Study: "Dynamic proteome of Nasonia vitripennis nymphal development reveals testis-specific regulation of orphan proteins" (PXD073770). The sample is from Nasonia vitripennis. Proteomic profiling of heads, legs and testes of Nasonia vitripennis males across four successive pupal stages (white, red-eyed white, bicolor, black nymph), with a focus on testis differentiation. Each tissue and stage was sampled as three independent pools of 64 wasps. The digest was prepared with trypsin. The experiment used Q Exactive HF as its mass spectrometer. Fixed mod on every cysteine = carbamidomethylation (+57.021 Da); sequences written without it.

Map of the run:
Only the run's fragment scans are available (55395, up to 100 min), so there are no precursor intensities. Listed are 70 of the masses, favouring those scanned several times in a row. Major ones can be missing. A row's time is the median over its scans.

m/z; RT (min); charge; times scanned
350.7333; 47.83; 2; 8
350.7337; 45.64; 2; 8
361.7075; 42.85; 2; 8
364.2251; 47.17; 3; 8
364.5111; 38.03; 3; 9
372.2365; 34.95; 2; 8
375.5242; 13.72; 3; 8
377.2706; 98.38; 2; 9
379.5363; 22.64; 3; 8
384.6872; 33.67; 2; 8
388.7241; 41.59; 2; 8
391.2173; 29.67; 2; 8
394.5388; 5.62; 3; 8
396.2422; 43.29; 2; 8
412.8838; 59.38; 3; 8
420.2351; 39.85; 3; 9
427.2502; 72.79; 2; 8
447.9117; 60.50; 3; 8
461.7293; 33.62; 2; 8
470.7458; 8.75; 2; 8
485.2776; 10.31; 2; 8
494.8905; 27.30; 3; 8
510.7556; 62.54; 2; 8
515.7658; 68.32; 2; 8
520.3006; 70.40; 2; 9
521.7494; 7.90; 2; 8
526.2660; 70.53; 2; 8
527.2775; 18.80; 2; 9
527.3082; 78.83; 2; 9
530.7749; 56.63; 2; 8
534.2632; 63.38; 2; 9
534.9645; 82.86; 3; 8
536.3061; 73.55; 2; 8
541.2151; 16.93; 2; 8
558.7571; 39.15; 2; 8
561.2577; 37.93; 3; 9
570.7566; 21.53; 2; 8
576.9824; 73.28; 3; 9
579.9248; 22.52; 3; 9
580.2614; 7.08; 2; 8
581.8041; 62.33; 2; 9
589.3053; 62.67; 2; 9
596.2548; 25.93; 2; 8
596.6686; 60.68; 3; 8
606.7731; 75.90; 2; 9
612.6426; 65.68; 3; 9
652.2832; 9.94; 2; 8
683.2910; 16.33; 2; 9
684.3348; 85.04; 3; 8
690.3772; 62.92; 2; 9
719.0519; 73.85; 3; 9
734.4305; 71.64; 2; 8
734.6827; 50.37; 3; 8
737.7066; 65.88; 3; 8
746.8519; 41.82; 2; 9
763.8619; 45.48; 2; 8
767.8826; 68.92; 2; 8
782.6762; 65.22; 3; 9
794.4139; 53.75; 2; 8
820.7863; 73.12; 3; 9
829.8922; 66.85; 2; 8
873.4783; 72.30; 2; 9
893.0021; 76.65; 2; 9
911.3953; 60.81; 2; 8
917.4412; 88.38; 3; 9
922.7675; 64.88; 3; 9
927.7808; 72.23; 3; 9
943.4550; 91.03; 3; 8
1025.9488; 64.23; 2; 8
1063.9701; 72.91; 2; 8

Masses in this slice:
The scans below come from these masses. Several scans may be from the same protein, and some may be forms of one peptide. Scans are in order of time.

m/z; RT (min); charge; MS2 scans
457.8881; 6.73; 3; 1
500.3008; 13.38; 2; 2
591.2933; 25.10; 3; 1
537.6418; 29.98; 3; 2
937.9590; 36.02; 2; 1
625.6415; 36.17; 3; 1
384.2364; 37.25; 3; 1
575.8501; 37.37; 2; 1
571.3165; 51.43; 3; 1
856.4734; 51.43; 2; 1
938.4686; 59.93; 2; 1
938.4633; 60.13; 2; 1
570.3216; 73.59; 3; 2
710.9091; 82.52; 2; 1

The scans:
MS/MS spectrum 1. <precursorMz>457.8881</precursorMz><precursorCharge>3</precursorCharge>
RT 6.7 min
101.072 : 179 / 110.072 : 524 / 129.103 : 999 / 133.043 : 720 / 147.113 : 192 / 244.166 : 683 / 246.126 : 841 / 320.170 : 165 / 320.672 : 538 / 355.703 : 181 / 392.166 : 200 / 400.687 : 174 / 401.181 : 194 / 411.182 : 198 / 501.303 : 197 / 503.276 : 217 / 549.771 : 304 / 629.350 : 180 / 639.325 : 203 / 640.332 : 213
Interpreted peaks:
ion	m/z
y1	147.113
y2	244.166
y4	501.303
y9^2	549.771
b3	411.182
y1-H2O	129.103
a1	133.043
a2	246.126
Imm-Q	101.072
Imm-H	110.072
Candidate: CIHTACQEKPK
Confidence in the match: 99%
Competing matches: none
From: Bifunctional glutamate/proline--tRNA ligase (A0A7M7QFY7)

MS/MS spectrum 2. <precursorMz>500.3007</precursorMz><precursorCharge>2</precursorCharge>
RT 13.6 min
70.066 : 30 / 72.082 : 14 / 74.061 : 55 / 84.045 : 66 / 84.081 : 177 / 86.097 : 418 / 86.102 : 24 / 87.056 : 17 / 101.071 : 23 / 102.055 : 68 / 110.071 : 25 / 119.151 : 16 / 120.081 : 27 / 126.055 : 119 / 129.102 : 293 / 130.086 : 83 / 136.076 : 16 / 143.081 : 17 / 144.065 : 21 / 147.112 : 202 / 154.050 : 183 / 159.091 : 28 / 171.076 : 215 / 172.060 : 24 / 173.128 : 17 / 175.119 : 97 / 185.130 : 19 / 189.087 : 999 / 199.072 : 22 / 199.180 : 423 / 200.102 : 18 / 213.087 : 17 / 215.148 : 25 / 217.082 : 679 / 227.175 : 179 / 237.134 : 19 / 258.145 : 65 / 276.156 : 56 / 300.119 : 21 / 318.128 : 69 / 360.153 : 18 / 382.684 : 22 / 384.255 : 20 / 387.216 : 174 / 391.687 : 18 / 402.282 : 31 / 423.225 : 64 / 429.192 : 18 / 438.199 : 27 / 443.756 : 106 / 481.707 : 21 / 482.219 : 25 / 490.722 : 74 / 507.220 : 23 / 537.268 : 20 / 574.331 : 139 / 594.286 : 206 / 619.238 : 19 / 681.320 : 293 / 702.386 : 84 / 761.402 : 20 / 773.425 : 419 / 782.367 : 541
Interpreted peaks:
ion	m/z
y1	175.119
y3	402.282
y5	574.331
y6	702.386
y7	773.425
y7^2	387.216
y8^2	443.756
b2	227.175
a2	199.180
Imm-V	72.082
Imm-Q-NH3	84.045
Imm-K-NH3	84.081
Imm-L/I	86.097
Imm-Q	101.071
Candidate: IIAQGDKVR
Confidence in the match: 98%
Competing matches: none
From: Bifunctional glutamate/proline--tRNA ligase (A0A7M7QFY7)
Another precursor seems to contribute: SETSGNFEK (2+, m/z 499.72): y1 147.112, b2 217.082, y2 276.156, b3 318.128, y3 423.225, y4 537.268, y5 594.286, y6 681.320, y7 782.367

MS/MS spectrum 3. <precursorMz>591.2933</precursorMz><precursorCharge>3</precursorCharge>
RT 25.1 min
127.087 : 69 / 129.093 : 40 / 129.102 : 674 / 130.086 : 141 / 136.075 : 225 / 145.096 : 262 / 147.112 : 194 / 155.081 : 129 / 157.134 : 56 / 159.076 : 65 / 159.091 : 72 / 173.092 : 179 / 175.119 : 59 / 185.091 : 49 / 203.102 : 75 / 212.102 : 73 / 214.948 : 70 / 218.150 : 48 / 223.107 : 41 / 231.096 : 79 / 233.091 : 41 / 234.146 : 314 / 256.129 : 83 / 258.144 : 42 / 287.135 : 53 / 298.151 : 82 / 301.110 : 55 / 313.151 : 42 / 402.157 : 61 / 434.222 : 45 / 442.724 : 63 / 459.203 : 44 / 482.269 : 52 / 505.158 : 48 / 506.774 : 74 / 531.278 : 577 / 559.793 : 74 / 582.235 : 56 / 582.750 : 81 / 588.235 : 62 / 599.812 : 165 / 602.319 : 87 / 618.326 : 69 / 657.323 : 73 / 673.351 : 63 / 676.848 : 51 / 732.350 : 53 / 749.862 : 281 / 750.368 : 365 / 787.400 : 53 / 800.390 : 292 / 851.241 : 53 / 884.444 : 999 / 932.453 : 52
Interpreted peaks:
ion	m/z
y1	147.112
y2	234.146
y4	434.222
y5	531.278
y6	602.319
y7	673.351
y8	787.400
y9	884.444
y9^2	442.724
y10^2	506.774
y11^2	599.812
y12^2	657.323
y14^2	749.862
y15^2	800.390
b2	173.092
y1-H2O	129.102
y1-NH3	130.086
b2-H2O	155.081
b3-H2O	256.129
b4-H2O	313.151
a2	145.096
int(TG)	159.076
int(TT-H2O)	185.091
int(TT)	203.102
int(PN)	212.102
int(TGQ)	287.135
Imm-W	159.091
y14^2 M+1	750.368
Candidate: ATTGQDWKPNAAPAESK
Confidence in the match: 99%
Competing matches: none
From: Bifunctional glutamate/proline--tRNA ligase (A0A7M7QFY7)

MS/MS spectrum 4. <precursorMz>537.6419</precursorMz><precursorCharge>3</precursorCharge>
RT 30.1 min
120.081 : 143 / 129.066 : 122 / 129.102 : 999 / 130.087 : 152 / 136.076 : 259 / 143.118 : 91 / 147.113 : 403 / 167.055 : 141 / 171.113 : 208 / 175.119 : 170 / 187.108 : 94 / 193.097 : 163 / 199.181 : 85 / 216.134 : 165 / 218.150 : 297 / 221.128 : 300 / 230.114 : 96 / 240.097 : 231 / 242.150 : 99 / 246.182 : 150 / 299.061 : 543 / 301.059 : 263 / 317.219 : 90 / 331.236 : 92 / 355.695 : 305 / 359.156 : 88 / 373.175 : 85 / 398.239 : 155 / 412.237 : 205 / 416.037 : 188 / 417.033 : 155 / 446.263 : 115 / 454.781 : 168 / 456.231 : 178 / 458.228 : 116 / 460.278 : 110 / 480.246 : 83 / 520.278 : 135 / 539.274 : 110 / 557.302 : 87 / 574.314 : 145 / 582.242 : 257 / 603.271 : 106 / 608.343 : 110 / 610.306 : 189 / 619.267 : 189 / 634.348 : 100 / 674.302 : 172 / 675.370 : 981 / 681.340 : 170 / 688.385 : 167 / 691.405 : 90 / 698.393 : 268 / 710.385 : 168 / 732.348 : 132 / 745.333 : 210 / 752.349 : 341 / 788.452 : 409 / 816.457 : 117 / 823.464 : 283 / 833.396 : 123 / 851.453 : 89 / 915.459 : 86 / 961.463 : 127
Interpreted peaks:
ion	m/z
y1	147.113
y2	218.150
y3	317.219
y4	446.263
y5	574.314
y6	675.370
y7	788.452
y12^2	634.348
y13^2	698.393
b2	216.134
b7	710.385
b7^2	355.695
b8	823.464
b8^2	412.237
y1-H2O	129.102
y1-NH3	130.087
b13-H2O^2	688.385
int(TQE)	359.156
int(PGPDI)	480.246
Candidate: SKKPGPDIITQEVAK
Confidence in the match: 99%
Competing matches: none
From: Bifunctional glutamate/proline--tRNA ligase (A0A7M7QFY7)

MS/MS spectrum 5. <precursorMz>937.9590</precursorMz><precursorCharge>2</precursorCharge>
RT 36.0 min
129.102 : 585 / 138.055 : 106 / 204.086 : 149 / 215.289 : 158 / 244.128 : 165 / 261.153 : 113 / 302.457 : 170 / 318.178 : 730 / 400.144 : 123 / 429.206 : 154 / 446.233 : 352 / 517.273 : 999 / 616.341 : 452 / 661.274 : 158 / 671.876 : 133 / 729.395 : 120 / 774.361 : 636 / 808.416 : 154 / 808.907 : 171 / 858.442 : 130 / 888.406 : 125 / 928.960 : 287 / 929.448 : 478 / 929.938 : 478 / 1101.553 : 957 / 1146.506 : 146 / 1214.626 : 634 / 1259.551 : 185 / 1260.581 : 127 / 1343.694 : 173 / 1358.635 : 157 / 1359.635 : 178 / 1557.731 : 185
Interpreted peaks:
ion	m/z
y2	261.153
y3	318.178
y4	446.233
y5	517.273
y6	616.341
y10	1101.553
y11	1214.626
y12^2	671.876
y13^2	729.395
y15^2	808.416
b7	661.274
b8	774.361
b9	888.406
b11	1146.506
b12	1259.551
b13	1358.635
b15	1557.731
y1-H2O	129.102
y2-NH3	244.128
y4-NH3	429.206
b5-H2O	400.144
precursor-H2O^2	928.960
precursor-NH3^2	929.448
b13 M+1	1359.635
Candidate: GSDSADKINEEIVAQGNK
Confidence in the match: 99%
Competing matches: none
From: Bifunctional glutamate/proline--tRNA ligase (A0A7M7QFY7)

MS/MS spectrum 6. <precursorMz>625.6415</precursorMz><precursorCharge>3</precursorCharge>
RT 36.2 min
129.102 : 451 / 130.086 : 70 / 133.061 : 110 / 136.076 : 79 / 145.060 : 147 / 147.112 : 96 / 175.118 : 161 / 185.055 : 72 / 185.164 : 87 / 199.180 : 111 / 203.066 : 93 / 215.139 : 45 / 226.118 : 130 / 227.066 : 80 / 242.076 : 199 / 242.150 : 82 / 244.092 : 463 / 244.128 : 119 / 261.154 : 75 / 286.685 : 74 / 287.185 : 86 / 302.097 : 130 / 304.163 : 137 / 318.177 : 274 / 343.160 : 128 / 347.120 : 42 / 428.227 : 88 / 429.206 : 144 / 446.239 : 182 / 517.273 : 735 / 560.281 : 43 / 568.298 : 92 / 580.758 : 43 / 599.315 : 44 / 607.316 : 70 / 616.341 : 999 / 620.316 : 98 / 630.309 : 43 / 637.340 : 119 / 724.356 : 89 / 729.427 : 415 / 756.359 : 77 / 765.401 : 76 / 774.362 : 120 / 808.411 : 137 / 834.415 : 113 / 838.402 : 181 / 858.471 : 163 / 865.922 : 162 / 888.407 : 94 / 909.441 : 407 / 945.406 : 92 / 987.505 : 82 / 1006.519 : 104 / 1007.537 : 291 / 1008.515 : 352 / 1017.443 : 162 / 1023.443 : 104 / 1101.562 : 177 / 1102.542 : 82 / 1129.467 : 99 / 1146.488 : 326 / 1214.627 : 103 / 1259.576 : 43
The same neutral mass as scan 5, at another charge and at about the same time. Recurring here: scan 5's y2, y3, y4, y5, y6, y10, y11 and y15^2.
Interpreted peaks:
ion	m/z
y1	147.112
y2	261.154
y3	318.177
y4	446.239
y5	517.273
y6	616.341
y7	729.427
y8	858.471
y9	987.505
y10	1101.562
y11	1214.627
y15^2	808.411
y16^2	865.922
y17^2	909.441
b2	145.060
b4	347.120
b8	774.362
b9	888.407
b10	1017.443
b11	1146.488
b12	1259.576
y1-H2O	129.102
y1-NH3	130.086
y2-NH3	244.128
y4-H2O	428.227
y4-NH3	429.206
y6-NH3	599.315
b3-H2O	242.076
b8-H2O	756.359
b11-NH3	1129.467
int(SD-H2O)	185.055
int(SD)	203.066
int(NE)	244.092
Candidate: GSDSADKINEEIVAQGNK
Confidence in the match: 99%
Competing matches: none
From: Bifunctional glutamate/proline--tRNA ligase (A0A7M7QFY7)

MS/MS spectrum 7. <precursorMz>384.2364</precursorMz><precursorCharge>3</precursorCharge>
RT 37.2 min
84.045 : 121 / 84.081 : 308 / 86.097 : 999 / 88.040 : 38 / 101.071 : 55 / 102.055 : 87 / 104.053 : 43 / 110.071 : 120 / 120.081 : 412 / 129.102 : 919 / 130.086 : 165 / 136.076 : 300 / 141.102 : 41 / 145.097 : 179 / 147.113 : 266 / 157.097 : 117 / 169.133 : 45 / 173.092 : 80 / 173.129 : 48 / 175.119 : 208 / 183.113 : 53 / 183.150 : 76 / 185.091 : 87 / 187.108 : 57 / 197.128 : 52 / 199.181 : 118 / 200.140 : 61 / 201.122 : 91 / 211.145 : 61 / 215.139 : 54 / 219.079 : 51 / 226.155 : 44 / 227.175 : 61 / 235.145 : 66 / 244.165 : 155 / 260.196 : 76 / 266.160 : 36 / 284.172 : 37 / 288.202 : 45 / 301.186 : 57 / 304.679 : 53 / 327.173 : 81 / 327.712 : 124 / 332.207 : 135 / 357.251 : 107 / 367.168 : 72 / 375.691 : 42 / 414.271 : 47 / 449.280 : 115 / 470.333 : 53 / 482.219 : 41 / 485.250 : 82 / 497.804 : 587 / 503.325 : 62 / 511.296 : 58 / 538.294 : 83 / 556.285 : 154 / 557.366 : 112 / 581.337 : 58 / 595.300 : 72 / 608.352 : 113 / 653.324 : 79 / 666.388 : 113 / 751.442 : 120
Interpreted peaks:
ion	m/z
y1	147.113
y2	244.165
y3	301.186
y4	414.271
y8^2	449.280
y9^2	497.804
y9^3	332.207
b2	157.097
y1-NH3	130.086
a2	129.102
a3	226.155
int(VP-CO)	169.133
int(VP)	197.128
int(PVRVE)	581.337
Imm-E-H2O	84.045
Imm-K-NH3	84.081
Imm-L/I	86.097
Imm-E	102.055
Candidate: GVPVRVELGPK
Confidence in the match: 99%
Competing matches: none
From: Bifunctional glutamate/proline--tRNA ligase (A0A7M7QFY7)

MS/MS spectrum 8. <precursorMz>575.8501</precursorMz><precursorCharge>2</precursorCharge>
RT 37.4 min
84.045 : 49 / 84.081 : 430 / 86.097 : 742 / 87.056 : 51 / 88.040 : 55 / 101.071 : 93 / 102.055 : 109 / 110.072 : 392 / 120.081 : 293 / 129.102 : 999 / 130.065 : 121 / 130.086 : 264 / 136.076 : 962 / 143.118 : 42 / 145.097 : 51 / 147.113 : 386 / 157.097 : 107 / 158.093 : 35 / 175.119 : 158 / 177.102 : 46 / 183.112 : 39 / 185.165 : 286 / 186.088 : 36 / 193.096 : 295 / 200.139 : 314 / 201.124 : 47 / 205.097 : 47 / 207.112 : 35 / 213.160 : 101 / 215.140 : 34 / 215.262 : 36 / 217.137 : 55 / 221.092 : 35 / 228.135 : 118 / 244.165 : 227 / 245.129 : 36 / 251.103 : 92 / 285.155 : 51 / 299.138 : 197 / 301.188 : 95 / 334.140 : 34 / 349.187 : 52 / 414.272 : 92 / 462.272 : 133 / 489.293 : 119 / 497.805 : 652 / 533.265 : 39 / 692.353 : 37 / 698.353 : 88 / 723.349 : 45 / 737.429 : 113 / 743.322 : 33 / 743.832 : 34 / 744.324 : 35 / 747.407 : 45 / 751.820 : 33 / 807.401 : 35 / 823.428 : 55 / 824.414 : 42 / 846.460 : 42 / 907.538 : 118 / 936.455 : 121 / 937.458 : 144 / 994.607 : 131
Same neutral mass as scan 7, at another charge and at about the same time. The peaks in common include that scan's b2, y1, y2, y3, y4 and y9^2.
Interpreted peaks:
ion	m/z
y1	147.113
y2	244.165
y3	301.188
y4	414.272
y9	994.607
y9^2	497.805
b2	157.097
b7	737.429
b9	907.538
y1-NH3	130.086
y9-NH3^2	489.293
a2	129.102
Imm-E-H2O	84.045
Imm-K-NH3	84.081
Imm-L/I	86.097
Imm-E	102.055
Candidate: GVPVRVELGPK
Confidence in the match: 99%
Competing matches: none
From: Bifunctional glutamate/proline--tRNA ligase (A0A7M7QFY7)

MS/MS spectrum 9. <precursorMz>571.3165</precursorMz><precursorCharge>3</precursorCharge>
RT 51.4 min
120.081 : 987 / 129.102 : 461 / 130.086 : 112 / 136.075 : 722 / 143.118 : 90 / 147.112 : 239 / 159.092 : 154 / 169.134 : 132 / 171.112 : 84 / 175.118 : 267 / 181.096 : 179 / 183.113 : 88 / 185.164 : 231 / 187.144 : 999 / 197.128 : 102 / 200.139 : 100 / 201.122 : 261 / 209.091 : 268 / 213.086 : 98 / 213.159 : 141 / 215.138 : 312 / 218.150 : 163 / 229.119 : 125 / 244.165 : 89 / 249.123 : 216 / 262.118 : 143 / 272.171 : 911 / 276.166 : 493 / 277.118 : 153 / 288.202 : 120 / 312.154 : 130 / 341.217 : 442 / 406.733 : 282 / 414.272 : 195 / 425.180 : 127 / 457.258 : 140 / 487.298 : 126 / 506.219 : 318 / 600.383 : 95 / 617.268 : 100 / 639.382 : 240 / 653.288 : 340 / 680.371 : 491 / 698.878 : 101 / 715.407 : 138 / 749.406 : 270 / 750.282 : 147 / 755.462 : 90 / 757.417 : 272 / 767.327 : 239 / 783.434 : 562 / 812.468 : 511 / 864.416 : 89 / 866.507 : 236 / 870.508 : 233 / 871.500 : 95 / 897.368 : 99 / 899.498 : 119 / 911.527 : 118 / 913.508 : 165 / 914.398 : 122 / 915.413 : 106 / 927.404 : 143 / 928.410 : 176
Interpreted peaks:
ion	m/z
y1	147.112
y2	218.150
y4	414.272
y8	783.434
y9	911.527
y13^2	698.878
y14^2	749.406
b2	215.138
y1-H2O	129.102
y1-NH3	130.086
y2-H2O	200.139
y2-NH3	201.122
b2-H2O	197.128
a2	187.144
Imm-W	159.092
Candidate: TLTGLEWKPNSAPVAK
Confidence in the match: 90%
Competing matches: none
From: Bifunctional glutamate/proline--tRNA ligase (A0A7M7QFY7)
Another precursor seems to contribute: EPFNFDDTR (2+, m/z 570.75): y1 175.118, y2 276.166, y4 506.219, y5 653.288, y6 767.327, y7 914.398

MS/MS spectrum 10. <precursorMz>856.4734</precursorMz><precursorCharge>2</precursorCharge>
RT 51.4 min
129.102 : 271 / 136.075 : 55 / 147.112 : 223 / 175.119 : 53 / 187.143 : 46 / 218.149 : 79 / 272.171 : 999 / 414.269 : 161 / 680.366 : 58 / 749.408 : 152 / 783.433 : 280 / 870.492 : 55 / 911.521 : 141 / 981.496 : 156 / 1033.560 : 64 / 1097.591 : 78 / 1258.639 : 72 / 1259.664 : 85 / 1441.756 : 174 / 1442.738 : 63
The same neutral mass as scan 9, in a different charge state and at about the same time. The peaks in common include that scan's y1, y2, y4, y8, y9 and y14^2.
Interpreted peaks:
ion	m/z
y1	147.112
y2	218.149
y4	414.269
y8	783.433
y9	911.521
y10	1097.591
y14^2	749.408
y1-H2O	129.102
a2	187.143
Candidate: TLTGLEWKPNSAPVAK
Confidence in the match: 90%
Competing matches: none
From: Bifunctional glutamate/proline--tRNA ligase (A0A7M7QFY7)

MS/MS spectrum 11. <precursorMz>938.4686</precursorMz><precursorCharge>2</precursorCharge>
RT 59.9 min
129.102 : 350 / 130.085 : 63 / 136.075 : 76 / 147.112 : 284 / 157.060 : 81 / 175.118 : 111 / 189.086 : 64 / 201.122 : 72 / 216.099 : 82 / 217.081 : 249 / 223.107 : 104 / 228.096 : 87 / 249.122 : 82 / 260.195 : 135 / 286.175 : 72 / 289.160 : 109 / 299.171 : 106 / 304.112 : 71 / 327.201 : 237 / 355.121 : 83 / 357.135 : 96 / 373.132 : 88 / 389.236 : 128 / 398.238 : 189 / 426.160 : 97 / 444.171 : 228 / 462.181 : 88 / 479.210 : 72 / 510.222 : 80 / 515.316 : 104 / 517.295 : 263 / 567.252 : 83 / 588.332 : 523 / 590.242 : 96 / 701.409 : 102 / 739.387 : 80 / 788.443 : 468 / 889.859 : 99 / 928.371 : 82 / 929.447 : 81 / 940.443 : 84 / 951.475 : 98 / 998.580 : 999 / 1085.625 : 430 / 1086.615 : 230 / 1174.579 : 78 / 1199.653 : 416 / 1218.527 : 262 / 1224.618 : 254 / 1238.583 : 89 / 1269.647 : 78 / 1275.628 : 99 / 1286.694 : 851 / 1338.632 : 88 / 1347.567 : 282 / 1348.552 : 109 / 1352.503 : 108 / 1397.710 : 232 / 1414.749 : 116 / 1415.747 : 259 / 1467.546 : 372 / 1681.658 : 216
Interpreted peaks:
ion	m/z
y1	147.112
y2	260.195
y3	389.236
y4	517.295
y5	588.332
y6	701.409
y7	788.443
y9	998.580
y10	1085.625
y11	1199.653
y12	1286.694
y13	1414.749
b2	217.081
b3	304.112
b5	462.181
b6	590.242
y1-H2O	129.102
y1-NH3	130.085
y12-NH3	1269.647
y13-NH3	1397.710
b4-H2O	373.132
b5-H2O	444.171
a2	189.086
precursor-H2O^2	929.447
int(IS)	201.122
int(QS)	216.099
Candidate: SESSAQSNSPISLAQEIK
Confidence in the match: 99%
Competing matches: none
From: Bifunctional glutamate/proline--tRNA ligase (A0A7M7QFY7)

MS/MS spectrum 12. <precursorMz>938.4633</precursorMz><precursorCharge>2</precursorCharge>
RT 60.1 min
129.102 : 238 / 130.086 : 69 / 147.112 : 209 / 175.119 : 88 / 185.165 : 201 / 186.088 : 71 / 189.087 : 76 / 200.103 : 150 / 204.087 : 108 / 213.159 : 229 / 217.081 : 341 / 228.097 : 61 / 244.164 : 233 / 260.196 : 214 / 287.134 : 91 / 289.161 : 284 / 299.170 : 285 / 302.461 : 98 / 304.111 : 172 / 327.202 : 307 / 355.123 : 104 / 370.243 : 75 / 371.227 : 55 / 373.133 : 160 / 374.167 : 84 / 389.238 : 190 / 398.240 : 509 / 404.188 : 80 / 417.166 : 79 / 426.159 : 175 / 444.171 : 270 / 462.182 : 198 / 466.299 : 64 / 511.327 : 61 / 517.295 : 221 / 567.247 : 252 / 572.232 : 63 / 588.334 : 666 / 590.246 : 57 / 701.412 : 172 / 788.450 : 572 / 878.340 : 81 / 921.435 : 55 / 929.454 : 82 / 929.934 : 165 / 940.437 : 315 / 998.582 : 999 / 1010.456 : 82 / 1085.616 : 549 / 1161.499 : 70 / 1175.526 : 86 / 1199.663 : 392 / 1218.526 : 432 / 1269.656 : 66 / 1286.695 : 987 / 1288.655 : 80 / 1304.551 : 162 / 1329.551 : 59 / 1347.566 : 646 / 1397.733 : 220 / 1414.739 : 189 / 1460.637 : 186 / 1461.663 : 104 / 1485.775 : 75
The same precursor as scan 11 and at about the same time. The peaks in common include that scan's y5, y6, y7, y9, y10, y11, y12 and y13.
Interpreted peaks:
ion	m/z
y1	147.112
y2	260.196
y3	389.238
y4	517.295
y5	588.334
y6	701.412
y7	788.450
y9	998.582
y10	1085.616
y11	1199.663
y12	1286.695
y13	1414.739
y14	1485.775
b2	217.081
b3	304.111
b5	462.182
b6	590.246
b9	878.340
b12	1175.526
y1-H2O	129.102
y1-NH3	130.086
y3-H2O	371.227
y12-NH3	1269.656
y13-NH3	1397.733
b4-H2O	373.133
b5-H2O	444.171
b6-H2O	572.232
a2	189.087
precursor-H2O^2	929.454
int(AQ)	200.103
int(SAQ)	287.134
int(SSAQ)	374.167
Candidate: SESSAQSNSPISLAQEIK
Confidence in the match: 90%
Competing matches: none
From: Bifunctional glutamate/proline--tRNA ligase (A0A7M7QFY7)

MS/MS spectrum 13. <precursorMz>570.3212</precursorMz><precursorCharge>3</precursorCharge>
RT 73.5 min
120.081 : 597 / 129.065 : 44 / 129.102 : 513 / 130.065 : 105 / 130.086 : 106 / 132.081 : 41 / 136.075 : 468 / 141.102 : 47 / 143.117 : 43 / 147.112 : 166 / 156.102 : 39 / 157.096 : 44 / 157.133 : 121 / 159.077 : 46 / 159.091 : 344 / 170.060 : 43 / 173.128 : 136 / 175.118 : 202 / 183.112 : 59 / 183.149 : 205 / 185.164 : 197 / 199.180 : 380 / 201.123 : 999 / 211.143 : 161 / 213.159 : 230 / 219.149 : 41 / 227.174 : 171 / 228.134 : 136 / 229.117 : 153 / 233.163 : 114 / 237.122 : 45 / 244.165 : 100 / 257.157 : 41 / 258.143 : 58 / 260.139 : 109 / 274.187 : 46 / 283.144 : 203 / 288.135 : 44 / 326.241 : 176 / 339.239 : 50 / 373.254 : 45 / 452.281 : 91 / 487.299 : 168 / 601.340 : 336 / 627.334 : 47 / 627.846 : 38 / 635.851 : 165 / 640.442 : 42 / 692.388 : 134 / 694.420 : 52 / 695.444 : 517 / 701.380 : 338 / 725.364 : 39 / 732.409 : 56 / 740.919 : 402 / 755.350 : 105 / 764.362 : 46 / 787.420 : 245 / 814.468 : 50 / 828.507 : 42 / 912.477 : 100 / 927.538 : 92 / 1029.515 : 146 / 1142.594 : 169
Interpreted peaks:
ion	m/z
y1	175.118
y2	274.187
y3	373.254
y4	487.299
y5	601.340
y6	787.420
y8	1029.515
y9	1142.594
y10^2	635.851
y11^2	692.388
y12^2	740.919
b2	229.117
y2-NH3	257.157
y10-NH3^2	627.334
y12-NH3^2	732.409
a2	201.123
int(PLK)	339.239
int(PLKLNQ)	694.420
Imm-W	159.091
Candidate: DLPLKLNQWNNVVR
Confidence in the match: 99%
Competing matches: none
From: Bifunctional glutamate/proline--tRNA ligase (A0A7M7QFY7)

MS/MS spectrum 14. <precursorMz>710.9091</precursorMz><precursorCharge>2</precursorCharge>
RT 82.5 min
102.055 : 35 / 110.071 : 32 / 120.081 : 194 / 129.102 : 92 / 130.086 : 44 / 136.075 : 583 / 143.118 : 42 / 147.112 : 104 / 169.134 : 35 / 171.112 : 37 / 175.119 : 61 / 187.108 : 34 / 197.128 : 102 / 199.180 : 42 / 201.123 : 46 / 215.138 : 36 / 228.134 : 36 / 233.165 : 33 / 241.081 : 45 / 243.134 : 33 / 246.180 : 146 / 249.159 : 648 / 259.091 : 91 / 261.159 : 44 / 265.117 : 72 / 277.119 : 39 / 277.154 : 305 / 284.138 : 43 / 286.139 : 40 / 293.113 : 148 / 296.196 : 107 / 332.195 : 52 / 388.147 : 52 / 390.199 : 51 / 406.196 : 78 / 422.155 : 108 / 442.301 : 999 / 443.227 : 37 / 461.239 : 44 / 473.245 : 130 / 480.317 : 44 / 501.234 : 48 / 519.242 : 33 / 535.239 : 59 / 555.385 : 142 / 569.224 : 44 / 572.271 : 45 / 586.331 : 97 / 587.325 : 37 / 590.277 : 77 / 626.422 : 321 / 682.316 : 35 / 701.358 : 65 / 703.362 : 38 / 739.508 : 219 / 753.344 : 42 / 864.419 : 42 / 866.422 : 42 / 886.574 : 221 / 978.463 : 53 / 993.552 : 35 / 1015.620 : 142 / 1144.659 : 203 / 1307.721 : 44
Interpreted peaks:
ion	m/z
y1	147.112
y2	246.180
y4	442.301
y5	555.385
y6	626.422
y7	739.508
y8	886.574
y9	1015.620
y10	1144.659
y11	1307.721
b2	277.154
b3	406.196
b4	535.239
b7	866.422
y1-H2O	129.102
y1-NH3	130.086
a2	249.159
int(PV-CO)	169.134
int(PV)	197.128
int(FL-CO)	233.165
int(EE-H2O)	241.081
int(EE)	259.091
int(FL)	261.159
int(YE-CO)	265.117
int(EF)	277.119
int(YE)	293.113
int(PVV)	296.196
int(FLA)	332.195
int(EFL)	390.199
int(YEE)	422.155
int(EFLA)	461.239
int(EEFL)	519.242
int(YEEF)	569.224
Imm-E	102.055
Imm-F	120.081
Imm-Y	136.075
Candidate: IYEEFLAIPVVK
Confidence in the match: 99%
Competing matches: none
From: Bifunctional glutamate/proline--tRNA ligase (A0A7M7QFY7)
Another precursor seems to contribute: GIDVQQVSLVINYDLPSNR (3+, m/z 710.71): b2 171.112, y1 175.119, b3 286.139, y4 473.245, y5 586.331, y6 701.358, y7 864.419, y8 978.463

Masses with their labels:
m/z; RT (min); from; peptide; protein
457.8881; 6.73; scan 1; CIHTACQEKPK; Bifunctional glutamate/proline--tRNA ligase (A0A7M7QFY7)
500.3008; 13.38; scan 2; IIAQGDKVR; Bifunctional glutamate/proline--tRNA ligase (A0A7M7QFY7)
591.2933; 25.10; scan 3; ATTGQDWKPNAAPAESK; Bifunctional glutamate/proline--tRNA ligase (A0A7M7QFY7)
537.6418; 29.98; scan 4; SKKPGPDIITQEVAK; Bifunctional glutamate/proline--tRNA ligase (A0A7M7QFY7)
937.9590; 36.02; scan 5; GSDSADKINEEIVAQGNK; Bifunctional glutamate/proline--tRNA ligase (A0A7M7QFY7)
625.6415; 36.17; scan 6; GSDSADKINEEIVAQGNK; Bifunctional glutamate/proline--tRNA ligase (A0A7M7QFY7)
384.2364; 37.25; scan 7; GVPVRVELGPK; Bifunctional glutamate/proline--tRNA ligase (A0A7M7QFY7)
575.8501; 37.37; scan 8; GVPVRVELGPK; Bifunctional glutamate/proline--tRNA ligase (A0A7M7QFY7)
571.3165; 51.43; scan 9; TLTGLEWKPNSAPVAK; Bifunctional glutamate/proline--tRNA ligase (A0A7M7QFY7)
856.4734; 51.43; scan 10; TLTGLEWKPNSAPVAK; Bifunctional glutamate/proline--tRNA ligase (A0A7M7QFY7)
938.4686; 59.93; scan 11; SESSAQSNSPISLAQEIK; Bifunctional glutamate/proline--tRNA ligase (A0A7M7QFY7)
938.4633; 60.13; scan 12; SESSAQSNSPISLAQEIK; Bifunctional glutamate/proline--tRNA ligase (A0A7M7QFY7)
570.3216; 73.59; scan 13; DLPLKLNQWNNVVR; Bifunctional glutamate/proline--tRNA ligase (A0A7M7QFY7)
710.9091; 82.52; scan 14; IYEEFLAIPVVK; Bifunctional glutamate/proline--tRNA ligase (A0A7M7QFY7)

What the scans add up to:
- Scans 1, 2, 3, 4, 5, 6, 7, 8, 9, 10, 11, 12, 13 and 14: 10 peptides of Bifunctional glutamate/proline--tRNA ligase (A0A7M7QFY7). These scans cover residues 943-977, 1007-1040, 1051-1065, 1107-1115, 1326-1339, 1383-1394, 1550-1560 and 1687-1697 of its 1706 residues.